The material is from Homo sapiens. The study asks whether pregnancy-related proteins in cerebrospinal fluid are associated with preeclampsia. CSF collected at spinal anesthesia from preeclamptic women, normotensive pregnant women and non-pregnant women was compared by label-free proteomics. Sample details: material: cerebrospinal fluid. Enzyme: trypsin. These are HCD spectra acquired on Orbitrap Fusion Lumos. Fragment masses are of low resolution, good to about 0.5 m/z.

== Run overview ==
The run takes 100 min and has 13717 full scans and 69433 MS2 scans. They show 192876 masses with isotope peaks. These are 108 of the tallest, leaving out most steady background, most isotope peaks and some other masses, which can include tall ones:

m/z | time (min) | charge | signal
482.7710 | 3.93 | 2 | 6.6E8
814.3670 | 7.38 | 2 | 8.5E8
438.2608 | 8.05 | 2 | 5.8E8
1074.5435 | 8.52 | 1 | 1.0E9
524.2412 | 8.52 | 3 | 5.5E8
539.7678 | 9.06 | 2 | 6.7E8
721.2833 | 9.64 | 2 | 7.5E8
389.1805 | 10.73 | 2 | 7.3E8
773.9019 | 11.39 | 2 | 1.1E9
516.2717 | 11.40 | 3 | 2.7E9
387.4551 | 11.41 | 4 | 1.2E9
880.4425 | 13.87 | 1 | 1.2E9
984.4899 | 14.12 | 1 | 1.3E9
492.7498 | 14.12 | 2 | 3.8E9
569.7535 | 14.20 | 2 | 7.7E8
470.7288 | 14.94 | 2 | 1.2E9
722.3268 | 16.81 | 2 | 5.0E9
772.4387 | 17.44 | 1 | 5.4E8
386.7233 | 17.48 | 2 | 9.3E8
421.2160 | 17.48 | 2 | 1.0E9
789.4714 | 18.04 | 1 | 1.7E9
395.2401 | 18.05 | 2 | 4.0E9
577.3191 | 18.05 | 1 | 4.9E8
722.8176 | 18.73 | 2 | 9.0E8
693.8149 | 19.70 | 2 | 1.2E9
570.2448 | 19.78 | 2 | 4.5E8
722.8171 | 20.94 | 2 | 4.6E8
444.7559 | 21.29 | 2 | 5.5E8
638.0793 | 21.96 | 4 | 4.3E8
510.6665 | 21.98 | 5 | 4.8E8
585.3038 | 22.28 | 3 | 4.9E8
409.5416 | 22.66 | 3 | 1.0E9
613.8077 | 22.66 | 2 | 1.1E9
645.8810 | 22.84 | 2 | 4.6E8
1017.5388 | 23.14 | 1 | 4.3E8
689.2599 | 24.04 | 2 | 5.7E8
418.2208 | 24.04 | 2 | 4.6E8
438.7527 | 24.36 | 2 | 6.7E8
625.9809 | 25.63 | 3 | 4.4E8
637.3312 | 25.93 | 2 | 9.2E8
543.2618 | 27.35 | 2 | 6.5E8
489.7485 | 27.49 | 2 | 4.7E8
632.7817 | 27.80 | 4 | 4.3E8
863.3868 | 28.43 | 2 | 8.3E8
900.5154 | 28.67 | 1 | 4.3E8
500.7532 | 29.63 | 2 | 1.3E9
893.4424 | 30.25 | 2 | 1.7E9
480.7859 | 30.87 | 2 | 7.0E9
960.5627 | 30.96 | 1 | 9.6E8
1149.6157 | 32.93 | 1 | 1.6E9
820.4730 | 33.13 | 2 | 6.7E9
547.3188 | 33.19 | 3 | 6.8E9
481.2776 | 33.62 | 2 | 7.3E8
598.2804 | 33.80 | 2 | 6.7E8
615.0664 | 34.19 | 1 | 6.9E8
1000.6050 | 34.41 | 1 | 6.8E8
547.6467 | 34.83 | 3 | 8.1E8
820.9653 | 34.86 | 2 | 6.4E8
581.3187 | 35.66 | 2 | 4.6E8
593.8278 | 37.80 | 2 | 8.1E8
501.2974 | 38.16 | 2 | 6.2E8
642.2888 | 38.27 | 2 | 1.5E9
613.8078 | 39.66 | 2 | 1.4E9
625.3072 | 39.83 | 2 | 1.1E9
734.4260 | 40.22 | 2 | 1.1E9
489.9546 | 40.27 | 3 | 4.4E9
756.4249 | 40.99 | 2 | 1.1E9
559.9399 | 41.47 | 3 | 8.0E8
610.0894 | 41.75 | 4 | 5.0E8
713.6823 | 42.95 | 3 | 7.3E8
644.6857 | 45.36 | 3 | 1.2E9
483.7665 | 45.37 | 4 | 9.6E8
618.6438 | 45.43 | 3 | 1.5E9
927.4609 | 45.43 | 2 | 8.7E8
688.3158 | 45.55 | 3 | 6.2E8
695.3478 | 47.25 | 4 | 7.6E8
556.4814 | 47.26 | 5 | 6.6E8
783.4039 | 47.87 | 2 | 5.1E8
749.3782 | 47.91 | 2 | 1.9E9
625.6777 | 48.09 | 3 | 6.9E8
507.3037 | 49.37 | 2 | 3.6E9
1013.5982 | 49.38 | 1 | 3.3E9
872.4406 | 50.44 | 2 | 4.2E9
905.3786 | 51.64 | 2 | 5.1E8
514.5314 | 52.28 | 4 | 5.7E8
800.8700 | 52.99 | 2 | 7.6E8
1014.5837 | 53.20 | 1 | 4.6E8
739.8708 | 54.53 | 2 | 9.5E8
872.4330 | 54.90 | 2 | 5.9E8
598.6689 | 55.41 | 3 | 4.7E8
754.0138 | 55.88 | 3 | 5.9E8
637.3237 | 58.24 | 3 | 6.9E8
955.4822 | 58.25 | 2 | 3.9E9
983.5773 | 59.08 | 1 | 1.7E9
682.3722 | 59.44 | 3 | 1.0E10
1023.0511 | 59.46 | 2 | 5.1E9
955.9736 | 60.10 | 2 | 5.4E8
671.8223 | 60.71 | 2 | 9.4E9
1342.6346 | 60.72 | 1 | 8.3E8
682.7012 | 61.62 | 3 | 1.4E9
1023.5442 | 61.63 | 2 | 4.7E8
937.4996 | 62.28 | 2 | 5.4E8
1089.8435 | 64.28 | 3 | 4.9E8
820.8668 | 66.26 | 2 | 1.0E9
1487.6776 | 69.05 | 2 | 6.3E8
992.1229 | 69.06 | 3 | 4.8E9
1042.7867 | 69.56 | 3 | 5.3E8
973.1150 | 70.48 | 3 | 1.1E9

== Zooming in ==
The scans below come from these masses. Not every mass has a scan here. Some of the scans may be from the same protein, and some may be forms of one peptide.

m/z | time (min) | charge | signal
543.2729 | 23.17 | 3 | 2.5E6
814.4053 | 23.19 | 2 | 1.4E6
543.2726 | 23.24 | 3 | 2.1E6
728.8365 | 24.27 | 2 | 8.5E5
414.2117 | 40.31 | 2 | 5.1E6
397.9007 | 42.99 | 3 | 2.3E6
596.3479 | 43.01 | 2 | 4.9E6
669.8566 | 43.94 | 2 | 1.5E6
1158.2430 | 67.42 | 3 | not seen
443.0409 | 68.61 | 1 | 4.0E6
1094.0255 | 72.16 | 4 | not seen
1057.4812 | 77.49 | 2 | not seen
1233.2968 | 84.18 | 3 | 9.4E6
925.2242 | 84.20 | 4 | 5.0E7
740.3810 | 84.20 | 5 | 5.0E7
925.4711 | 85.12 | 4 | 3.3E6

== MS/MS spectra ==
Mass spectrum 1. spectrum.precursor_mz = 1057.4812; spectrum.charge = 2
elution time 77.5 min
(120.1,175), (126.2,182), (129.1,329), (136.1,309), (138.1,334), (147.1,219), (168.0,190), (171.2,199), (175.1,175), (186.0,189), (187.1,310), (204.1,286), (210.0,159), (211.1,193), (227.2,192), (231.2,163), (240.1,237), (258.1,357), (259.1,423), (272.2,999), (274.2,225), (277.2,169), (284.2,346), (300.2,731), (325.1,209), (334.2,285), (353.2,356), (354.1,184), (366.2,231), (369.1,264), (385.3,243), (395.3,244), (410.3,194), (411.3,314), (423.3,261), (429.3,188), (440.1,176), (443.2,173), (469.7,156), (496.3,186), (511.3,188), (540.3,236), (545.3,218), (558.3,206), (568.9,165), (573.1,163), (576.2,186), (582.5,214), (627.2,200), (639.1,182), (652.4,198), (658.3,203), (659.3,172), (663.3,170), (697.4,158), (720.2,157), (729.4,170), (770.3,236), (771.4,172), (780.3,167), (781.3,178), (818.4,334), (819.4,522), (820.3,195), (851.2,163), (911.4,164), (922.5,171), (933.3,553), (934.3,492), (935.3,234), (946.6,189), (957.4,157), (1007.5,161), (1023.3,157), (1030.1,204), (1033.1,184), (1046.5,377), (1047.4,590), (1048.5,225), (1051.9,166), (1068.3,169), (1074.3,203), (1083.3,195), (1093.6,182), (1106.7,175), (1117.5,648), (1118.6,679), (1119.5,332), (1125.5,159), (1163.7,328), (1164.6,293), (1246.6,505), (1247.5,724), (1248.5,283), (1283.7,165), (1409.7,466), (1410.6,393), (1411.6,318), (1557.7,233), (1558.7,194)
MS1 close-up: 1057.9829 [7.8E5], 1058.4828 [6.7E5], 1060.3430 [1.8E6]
Marked peaks: 175.1 [y(1)+], 272.2 [y(2)+], 385.3 [y(3)+], 545.3 [y(4)+], 658.3 [y(5)+], 818.4 [y(6)+], 933.3 [y(7)+], 1046.5 [y(8)+], 1117.5 [y(9)+], 1246.6 [y(10)+], 1409.7 [y(11)+], 259.1 [b(2)+], 429.3 [b(4)+], 558.3 [b(5)+], 540.3 [b(5)-H2O+], 851.2 [b(7)-NH3+], 231.2 [a(2)+], 120.1 [imm F], 136.1 [imm Y], 1410.6 [y(11)+ 13C]
Proposed sequence: EQ[+0.9840]LGEFYEALDC[+57.0215]LC[+57.0215]IPR 0.80; or something else 0.20
From: Alpha-1-acid glycoprotein 2 (ORM2, P19652), if the peptide is right

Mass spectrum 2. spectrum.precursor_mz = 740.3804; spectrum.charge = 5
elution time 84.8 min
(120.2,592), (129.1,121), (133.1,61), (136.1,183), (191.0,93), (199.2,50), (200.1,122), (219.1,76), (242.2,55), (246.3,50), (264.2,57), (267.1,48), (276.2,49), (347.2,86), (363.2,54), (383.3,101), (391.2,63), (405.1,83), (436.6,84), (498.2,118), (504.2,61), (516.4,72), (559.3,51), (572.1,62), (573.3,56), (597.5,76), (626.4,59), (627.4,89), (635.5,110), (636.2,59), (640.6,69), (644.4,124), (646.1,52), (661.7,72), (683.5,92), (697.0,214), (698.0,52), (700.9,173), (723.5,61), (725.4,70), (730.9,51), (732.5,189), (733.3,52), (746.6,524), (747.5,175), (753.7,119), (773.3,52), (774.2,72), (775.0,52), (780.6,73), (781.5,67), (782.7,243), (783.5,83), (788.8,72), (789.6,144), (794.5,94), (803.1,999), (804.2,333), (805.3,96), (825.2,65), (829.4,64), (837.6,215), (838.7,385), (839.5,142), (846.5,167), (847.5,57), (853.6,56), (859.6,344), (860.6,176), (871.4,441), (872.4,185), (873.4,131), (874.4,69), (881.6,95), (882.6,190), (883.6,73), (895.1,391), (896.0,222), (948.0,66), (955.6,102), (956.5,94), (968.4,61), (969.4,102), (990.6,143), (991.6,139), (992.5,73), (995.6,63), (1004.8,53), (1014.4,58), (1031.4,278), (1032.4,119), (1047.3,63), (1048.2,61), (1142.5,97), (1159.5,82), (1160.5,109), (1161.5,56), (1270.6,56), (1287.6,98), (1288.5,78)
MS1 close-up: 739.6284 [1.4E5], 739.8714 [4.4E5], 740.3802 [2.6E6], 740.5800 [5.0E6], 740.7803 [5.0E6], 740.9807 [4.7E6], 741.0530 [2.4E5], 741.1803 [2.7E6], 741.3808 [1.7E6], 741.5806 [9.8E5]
Marked peaks: 246.3 [y(2)+], 383.3 [y(3)+], 498.2 [y(4)+], 627.4 [y(5)+], 871.4 [y(7)+], 436.6 [y(7)++], 1031.4 [y(8)+], 516.4 [y(8)++], 1159.5 [y(9)+], 1287.6 [y(10)+], 644.4 [y(10)++], 700.9 [y(11)++], 782.7 [y(12)++], 846.5 [y(13)++], 955.6 [y(15)++], 276.2 [b(2)+], 391.2 [b(3)+], 504.2 [b(4)+], 697.0 [b(12)++], 746.6 [b(13)++], 803.1 [b(14)++], 859.6 [b(15)++], 895.1 [b(16)++], 129.1 [y(1)-H2O+], 1014.4 [y(8)-NH3+], 1142.5 [y(9)-NH3+], 363.2 [a(3)+], 120.2 [imm F], 136.1 [imm Y], 872.4 [y(7)+ 13C], 1032.4 [y(8)+ 13C], 1288.5 [y(10)+ 13C]
Proposed sequence: FKDLGEENFKALVLIAFAQYLQQC[+57.0215]PFEDHVK 0.99
From: Albumin (ALB, P02768)

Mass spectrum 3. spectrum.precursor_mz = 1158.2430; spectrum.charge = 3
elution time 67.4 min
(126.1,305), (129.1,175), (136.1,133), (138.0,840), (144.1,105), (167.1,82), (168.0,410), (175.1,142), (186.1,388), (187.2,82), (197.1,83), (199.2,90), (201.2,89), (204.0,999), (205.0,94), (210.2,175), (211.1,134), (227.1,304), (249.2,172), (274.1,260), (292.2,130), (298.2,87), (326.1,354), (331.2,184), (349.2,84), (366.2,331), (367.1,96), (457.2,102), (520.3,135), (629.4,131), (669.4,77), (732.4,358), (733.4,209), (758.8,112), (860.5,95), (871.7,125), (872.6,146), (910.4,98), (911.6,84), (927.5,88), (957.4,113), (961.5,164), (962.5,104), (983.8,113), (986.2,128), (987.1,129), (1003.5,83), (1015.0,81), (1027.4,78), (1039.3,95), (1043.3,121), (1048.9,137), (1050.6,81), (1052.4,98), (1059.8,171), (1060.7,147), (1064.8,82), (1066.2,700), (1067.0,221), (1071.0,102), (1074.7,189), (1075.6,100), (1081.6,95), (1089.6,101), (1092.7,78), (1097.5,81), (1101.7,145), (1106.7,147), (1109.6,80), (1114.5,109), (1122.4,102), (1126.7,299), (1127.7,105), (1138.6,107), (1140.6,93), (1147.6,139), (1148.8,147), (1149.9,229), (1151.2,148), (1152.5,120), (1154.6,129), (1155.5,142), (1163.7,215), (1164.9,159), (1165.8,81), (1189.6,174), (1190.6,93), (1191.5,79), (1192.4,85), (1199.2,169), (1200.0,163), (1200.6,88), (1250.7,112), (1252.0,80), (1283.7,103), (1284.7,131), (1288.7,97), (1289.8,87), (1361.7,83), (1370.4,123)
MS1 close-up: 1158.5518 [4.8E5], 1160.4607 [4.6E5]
Marked peaks: 175.1 [y(1)+], 520.3 [y(4)+], 732.4 [y(6)+], 860.5 [y(7)+], 961.5 [y(8)+], 1074.7 [y(9)+], 1189.6 [y(10)+], 1288.7 [y(11)+], 986.2 [y(17)++], 1106.7 [y(19)++], 1163.7 [y(20)++], 1199.2 [y(21)++], 1370.4 [y(25)++], 1066.2 [y(29)+++], 1092.7 [b(20)++], 249.2 [a(2)+], 136.1 [imm Y], 1190.6 [y(10)+ 13C], 1289.8 [y(11)+ 13C]
Proposed sequence: YLPEVMGDGLANQINNPEVEVDITKPDMTIR via the M+1 peak 0.85; or something else 0.15
From: Glypican-1 (GPC1, P35052)

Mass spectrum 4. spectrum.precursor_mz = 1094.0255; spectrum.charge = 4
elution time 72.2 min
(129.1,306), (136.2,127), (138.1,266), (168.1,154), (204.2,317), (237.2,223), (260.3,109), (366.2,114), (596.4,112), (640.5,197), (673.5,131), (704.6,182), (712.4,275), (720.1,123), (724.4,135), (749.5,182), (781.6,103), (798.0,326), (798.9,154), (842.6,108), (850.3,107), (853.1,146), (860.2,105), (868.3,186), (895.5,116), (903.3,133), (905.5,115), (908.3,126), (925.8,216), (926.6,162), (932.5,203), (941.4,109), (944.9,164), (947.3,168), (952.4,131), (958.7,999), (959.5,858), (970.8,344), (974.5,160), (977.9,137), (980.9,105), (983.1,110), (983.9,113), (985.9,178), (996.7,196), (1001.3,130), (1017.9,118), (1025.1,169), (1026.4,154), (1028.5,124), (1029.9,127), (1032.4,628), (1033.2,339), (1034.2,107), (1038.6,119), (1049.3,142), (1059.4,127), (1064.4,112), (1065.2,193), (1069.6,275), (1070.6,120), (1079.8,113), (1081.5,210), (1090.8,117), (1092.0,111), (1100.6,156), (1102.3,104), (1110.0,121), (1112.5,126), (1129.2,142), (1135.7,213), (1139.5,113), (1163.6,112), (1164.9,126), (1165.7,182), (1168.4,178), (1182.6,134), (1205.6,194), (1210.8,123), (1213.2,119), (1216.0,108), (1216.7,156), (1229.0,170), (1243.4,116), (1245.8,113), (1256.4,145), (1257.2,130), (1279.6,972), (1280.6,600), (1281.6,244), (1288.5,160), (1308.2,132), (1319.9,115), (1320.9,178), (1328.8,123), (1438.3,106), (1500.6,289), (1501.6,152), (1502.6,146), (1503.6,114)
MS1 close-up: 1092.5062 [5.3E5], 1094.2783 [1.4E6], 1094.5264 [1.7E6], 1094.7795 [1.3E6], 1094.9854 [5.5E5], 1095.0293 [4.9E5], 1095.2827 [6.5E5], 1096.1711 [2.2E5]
Marked peaks: 260.3 [y(2)+], 712.4 [y(6)+], 970.8 [y(8)+], 1182.6 [y(10)+], 1279.6 [y(11)+], 640.5 [y(11)++], 842.6 [y(14)++], 958.7 [y(24)+++], 596.4 [b(5)+], 1243.4 [b(11)+], 1500.6 [b(14)+], 932.5 [b(17)++], 1032.4 [b(27)+++], 129.1 [y(1)-H2O+], 237.2 [a(2)+], 366.2 [a(3)+], 1069.6 [y(9)+ or b(9)+], 1102.3 [y(29)+++ or b(29)+++], 136.2 [imm Y], 1280.6 [y(11)+ 13C], 1501.6 [b(14)+ 13C]
Proposed sequence: TYETTLEKCCAAADPHECYAKVFDEFKPLVEEPQNLIK 0.98
From: Albumin (ALB, P02768)

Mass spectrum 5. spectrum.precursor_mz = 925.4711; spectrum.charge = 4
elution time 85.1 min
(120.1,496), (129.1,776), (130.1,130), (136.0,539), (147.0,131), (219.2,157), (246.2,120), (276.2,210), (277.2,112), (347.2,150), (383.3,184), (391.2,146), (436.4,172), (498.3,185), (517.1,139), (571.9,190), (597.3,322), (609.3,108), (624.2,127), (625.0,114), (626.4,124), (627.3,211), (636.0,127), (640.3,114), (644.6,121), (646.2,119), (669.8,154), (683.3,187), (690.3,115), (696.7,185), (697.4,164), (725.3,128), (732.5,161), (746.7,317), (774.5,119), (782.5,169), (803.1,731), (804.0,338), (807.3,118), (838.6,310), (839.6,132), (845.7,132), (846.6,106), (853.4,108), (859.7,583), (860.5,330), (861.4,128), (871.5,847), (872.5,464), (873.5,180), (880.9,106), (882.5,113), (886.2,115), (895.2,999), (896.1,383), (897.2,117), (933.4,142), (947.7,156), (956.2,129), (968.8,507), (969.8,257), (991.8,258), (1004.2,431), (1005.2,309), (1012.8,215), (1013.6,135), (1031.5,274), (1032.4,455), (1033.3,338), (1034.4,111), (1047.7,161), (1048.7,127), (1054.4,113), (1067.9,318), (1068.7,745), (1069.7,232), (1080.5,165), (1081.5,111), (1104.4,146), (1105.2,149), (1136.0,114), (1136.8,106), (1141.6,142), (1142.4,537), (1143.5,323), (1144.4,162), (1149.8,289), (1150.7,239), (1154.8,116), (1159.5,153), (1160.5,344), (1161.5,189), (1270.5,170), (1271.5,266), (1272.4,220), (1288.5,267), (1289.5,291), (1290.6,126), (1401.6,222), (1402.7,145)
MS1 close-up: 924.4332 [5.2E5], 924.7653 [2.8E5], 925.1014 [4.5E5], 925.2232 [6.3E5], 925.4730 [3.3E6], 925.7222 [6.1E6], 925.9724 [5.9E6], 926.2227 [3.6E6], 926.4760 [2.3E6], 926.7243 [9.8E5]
Compared with scan 2, the neutral mass is about 0.99 Da heavier. Recurring here: scan 2's b(16)++, y(2)+, y(3)+, y(4)+, y(5)+, y(7)+, y(7)++ and y(8)+.
Marked peaks: 147.0 [y(1)+], 246.2 [y(2)+], 383.3 [y(3)+], 498.3 [y(4)+], 627.3 [y(5)+], 774.5 [y(6)+], 871.5 [y(7)+], 436.4 [y(7)++], 1031.5 [y(8)+], 1160.5 [y(9)+], 1288.5 [y(10)+], 1401.6 [y(11)+], 882.5 [y(14)++], 956.2 [y(15)++], 991.8 [y(16)++], 276.2 [b(2)+], 391.2 [b(3)+], 690.3 [b(6)+], 933.4 [b(8)+], 1080.5 [b(9)+], 746.7 [b(13)++], 803.1 [b(14)++], 859.7 [b(15)++], 895.2 [b(16)++], 597.3 [b(16)+++], 968.8 [b(17)++], 1004.2 [b(18)++], 1149.8 [b(20)++], 129.1 [y(1)-H2O+], 609.3 [y(5)-H2O+], 853.4 [y(7)-H2O+], 886.2 [b(16)-H2O++], 640.3 [b(11)++ or b(17)-H2O+++], 1067.9 [b(19)++ or b(27)+++], 1270.5 [y(10)-H2O+ or b(22)++], 120.1 [imm F], 136.0 [imm Y], 872.5 [y(7)+ 13C], 1081.5 [b(9)+ 13C], 1161.5 [y(9)+ 13C], 1402.7 [y(11)+ 13C]
Proposed sequence: FKDLGEENFKALVLIAFAQYLQQ[+0.9840]C[+57.0215]PFEDHVK 0.50; or FKDLGEENFKALVLIAFAQYLQ[+0.9840]QC[+57.0215]PFEDHVK 0.45
Same sequence; the site is what is uncertain.
From: Albumin (ALB, P02768)

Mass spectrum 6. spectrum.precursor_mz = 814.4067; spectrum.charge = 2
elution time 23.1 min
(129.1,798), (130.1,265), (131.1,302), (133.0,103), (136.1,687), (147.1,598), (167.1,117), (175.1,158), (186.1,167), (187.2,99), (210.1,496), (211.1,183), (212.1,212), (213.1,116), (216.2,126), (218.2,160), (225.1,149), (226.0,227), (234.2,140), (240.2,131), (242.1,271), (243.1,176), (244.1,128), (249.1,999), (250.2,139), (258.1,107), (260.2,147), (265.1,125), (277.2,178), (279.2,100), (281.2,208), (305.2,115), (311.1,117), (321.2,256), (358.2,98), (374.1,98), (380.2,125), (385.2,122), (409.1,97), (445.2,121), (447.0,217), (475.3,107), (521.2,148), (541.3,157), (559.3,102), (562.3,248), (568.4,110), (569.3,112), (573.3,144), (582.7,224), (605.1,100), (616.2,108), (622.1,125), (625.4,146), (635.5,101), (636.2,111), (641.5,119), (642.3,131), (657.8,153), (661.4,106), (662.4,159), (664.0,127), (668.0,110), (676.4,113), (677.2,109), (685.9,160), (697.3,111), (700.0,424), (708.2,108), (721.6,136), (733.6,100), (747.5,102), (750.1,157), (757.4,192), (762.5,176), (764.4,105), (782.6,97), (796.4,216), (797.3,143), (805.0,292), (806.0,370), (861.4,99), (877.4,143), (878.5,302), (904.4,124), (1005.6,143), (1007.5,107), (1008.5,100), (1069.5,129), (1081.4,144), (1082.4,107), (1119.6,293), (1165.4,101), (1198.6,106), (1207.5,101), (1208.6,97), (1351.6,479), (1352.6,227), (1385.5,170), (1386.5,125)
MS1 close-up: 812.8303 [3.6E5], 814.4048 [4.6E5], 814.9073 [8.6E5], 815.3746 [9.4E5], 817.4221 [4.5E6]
Marked peaks: 147.1 [y(1)+], 260.2 [y(2)+], 475.3 [y(4)+], 562.3 [y(5)+], 762.5 [y(7)+], 877.4 [y(8)+], 1005.6 [y(9)+], 1119.6 [y(10)+], 1351.6 [y(12)+], 277.2 [b(2)+], 380.2 [b(3)+], 129.1 [y(1)-H2O+], 242.1 [y(2)-H2O+], 249.1 [a(2)+], 1352.6 [y(12)+ 13C]
Proposed sequence: YICENQDSISSKLK 0.99
From: Albumin (ALB, P02768)

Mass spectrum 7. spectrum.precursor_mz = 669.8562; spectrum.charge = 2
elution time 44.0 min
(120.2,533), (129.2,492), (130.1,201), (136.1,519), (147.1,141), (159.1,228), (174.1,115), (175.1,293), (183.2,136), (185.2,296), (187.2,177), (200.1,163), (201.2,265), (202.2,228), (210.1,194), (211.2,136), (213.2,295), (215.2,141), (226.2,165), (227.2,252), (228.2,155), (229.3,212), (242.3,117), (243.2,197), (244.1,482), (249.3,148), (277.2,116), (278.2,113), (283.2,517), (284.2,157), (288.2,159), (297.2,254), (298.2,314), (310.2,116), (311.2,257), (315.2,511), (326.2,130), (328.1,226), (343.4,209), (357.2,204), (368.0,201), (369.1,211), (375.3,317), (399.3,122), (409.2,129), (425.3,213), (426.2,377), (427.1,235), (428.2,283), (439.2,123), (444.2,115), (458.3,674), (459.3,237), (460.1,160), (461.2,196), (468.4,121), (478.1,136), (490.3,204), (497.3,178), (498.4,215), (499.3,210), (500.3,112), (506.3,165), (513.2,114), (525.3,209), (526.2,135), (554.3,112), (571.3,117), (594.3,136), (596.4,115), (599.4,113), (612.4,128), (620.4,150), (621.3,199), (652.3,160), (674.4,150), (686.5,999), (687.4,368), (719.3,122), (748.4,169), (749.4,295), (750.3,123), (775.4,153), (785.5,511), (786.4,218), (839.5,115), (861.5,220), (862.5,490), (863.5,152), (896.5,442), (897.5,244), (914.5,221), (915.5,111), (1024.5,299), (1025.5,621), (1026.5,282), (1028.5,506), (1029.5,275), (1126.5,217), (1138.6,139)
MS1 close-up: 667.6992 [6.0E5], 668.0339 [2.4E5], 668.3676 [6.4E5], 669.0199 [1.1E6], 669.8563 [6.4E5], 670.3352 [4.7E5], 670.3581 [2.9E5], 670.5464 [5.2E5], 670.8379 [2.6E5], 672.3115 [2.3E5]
Marked peaks: 175.1 [y(1)+], 288.2 [y(2)+], 498.4 [y(4)+], 599.4 [y(5)+], 686.5 [y(6)+], 785.5 [y(7)+], 914.5 [y(8)+], 1028.5 [y(9)+], 596.4 [y(10)++], 311.2 [b(2)+], 425.3 [b(3)+], 554.3 [b(4)+], 283.2 [a(2)+], 136.1 [imm Y], 687.4 [y(6)+ 13C], 786.4 [y(7)+ 13C], 915.5 [y(8)+ 13C], 1029.5 [y(9)+ 13C]
Proposed sequence: FYNQ[+0.9840]VSTPLLR 0.60; or FYN[+0.9840]QVSTPLLR 0.30
Same sequence; the site is what is uncertain.
From: Inter-alpha-trypsin inhibitor heavy chain H2 (ITIH2, P19823)

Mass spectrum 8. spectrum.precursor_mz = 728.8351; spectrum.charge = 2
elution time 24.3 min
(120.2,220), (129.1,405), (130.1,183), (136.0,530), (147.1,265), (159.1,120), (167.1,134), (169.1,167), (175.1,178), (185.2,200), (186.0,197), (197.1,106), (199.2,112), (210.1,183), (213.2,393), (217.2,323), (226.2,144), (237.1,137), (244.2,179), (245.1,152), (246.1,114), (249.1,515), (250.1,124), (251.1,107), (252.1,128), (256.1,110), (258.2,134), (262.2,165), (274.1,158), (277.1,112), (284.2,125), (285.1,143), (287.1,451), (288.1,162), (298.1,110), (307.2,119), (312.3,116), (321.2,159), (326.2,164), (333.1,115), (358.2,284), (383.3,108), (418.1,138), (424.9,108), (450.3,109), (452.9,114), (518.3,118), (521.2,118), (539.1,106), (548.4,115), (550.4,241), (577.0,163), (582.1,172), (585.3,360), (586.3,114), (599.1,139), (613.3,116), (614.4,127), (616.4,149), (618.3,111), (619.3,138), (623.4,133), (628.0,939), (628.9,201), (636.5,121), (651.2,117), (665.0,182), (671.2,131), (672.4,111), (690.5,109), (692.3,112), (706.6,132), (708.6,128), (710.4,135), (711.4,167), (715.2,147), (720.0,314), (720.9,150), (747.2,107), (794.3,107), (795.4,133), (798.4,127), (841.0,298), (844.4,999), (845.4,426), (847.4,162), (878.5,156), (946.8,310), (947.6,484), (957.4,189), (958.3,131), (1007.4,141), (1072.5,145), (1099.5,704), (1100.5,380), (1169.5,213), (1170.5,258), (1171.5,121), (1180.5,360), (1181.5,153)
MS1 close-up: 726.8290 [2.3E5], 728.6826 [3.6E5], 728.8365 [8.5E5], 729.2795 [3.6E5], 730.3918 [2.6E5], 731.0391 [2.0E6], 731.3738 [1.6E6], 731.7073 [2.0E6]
Marked peaks: 175.1 [y(1)+], 618.3 [y(5)+], 747.2 [y(6)+], 844.4 [y(7)+], 957.4 [y(8)+], 1072.5 [y(9)+], 1169.5 [y(10)+], 585.3 [y(10)++], 217.2 [b(2)+], 613.3 [b(6)+], 710.4 [b(7)+], 358.2 [y(3)-NH3+], 199.2 [b(2)-H2O+], 692.3 [b(7)-H2O+], 720.0 [p-H2O++], 845.4 [y(7)+ 13C], 958.3 [y(8)+ 13C]
Proposed sequence: TDAPDLPEENQ[+0.9840]AR 0.75; or TDAPDLPEEN[+0.9840]QAR 0.15
Same sequence; the site is what is uncertain.
From: Complement C5 (C5, P01031)

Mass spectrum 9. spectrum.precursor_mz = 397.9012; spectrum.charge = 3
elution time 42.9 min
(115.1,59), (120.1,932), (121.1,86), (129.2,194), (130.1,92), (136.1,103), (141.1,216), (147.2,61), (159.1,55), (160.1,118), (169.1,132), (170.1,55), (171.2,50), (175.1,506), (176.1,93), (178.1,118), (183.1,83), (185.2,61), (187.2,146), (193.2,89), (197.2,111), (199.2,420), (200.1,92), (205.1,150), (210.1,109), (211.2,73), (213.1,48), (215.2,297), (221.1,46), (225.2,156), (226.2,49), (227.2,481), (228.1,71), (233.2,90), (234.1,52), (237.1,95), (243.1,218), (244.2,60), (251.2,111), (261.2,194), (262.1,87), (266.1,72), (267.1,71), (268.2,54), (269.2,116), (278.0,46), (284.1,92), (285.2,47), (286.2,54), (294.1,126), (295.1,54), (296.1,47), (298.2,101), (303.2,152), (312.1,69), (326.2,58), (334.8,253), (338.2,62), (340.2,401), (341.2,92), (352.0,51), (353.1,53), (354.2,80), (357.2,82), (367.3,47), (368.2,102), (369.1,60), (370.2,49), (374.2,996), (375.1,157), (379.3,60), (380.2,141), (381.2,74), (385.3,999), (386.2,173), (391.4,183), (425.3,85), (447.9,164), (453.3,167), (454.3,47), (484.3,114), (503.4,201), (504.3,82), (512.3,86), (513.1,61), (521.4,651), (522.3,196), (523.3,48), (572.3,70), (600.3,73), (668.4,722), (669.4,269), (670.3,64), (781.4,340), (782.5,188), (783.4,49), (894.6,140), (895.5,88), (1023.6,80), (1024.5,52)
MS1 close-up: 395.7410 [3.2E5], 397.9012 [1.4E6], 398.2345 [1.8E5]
Marked peaks: 175.1 [y(1)+], 303.2 [y(2)+], 374.2 [y(3)+], 521.4 [y(4)+], 668.4 [y(5)+], 334.8 [y(5)++], 781.4 [y(6)+], 391.4 [y(6)++], 894.6 [y(7)+], 447.9 [y(7)++], 1023.6 [y(8)+], 512.3 [y(8)++], 169.1 [b(2)+], 298.2 [b(3)+], 286.2 [y(2)-NH3+], 357.2 [y(3)-NH3+], 141.1 [a(2)+], 261.2 [y(4)++ or y(6)+++], 120.1 [imm F], 375.1 [y(3)+ 13C], 522.3 [y(4)+ 13C], 669.4 [y(5)+ 13C], 782.5 [y(6)+ 13C], 895.5 [y(7)+ 13C], 1024.5 [y(8)+ 13C]
Proposed sequence: APELLFFAKR 0.99
From: Albumin (ALB, P02768)

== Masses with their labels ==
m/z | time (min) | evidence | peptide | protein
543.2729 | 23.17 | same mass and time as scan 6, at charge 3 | YICENQDSISSKLK | ALB
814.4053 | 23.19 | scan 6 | YICENQDSISSKLK | ALB
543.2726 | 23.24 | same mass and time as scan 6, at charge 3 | YICENQDSISSKLK | ALB
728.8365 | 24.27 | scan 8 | TDAPDLPEENQ[+0.9840]AR (site uncertain) | C5
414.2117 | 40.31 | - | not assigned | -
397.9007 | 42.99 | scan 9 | APELLFFAKR | ALB
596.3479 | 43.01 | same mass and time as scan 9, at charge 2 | APELLFFAKR | ALB
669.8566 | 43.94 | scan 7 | FYNQ[+0.9840]VSTPLLR (site uncertain) | ITIH2
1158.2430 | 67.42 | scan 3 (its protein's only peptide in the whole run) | YLPEVMGDGLANQINNPEVEVDITKPDMTIR via the M+1 peak | GPC1 (rests on one peptide)
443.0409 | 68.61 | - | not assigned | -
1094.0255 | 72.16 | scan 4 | TYETTLEKCCAAADPHECYAKVFDEFKPLVEEPQNLIK | ALB
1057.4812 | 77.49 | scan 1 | EQ[+0.9840]LGEFYEALDC[+57.0215]LC[+57.0215]IPR (uncertain) | ORM2, if the peptide is right
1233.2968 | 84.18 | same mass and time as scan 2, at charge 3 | FKDLGEENFKALVLIAFAQYLQQC[+57.0215]PFEDHVK | ALB
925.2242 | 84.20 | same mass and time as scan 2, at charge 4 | FKDLGEENFKALVLIAFAQYLQQC[+57.0215]PFEDHVK | ALB
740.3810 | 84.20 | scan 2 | FKDLGEENFKALVLIAFAQYLQQC[+57.0215]PFEDHVK | ALB
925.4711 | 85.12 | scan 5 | FKDLGEENFKALVLIAFAQYLQQ[+0.9840]C[+57.0215]PFEDHVK (site uncertain) | ALB

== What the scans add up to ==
- Scans 2, 4, 5, 6 and 9: 4 peptides of Albumin (ALB, P02768). These scans cover residues 35-65, 175-184, 287-300 and 376-413 of its 609 residues.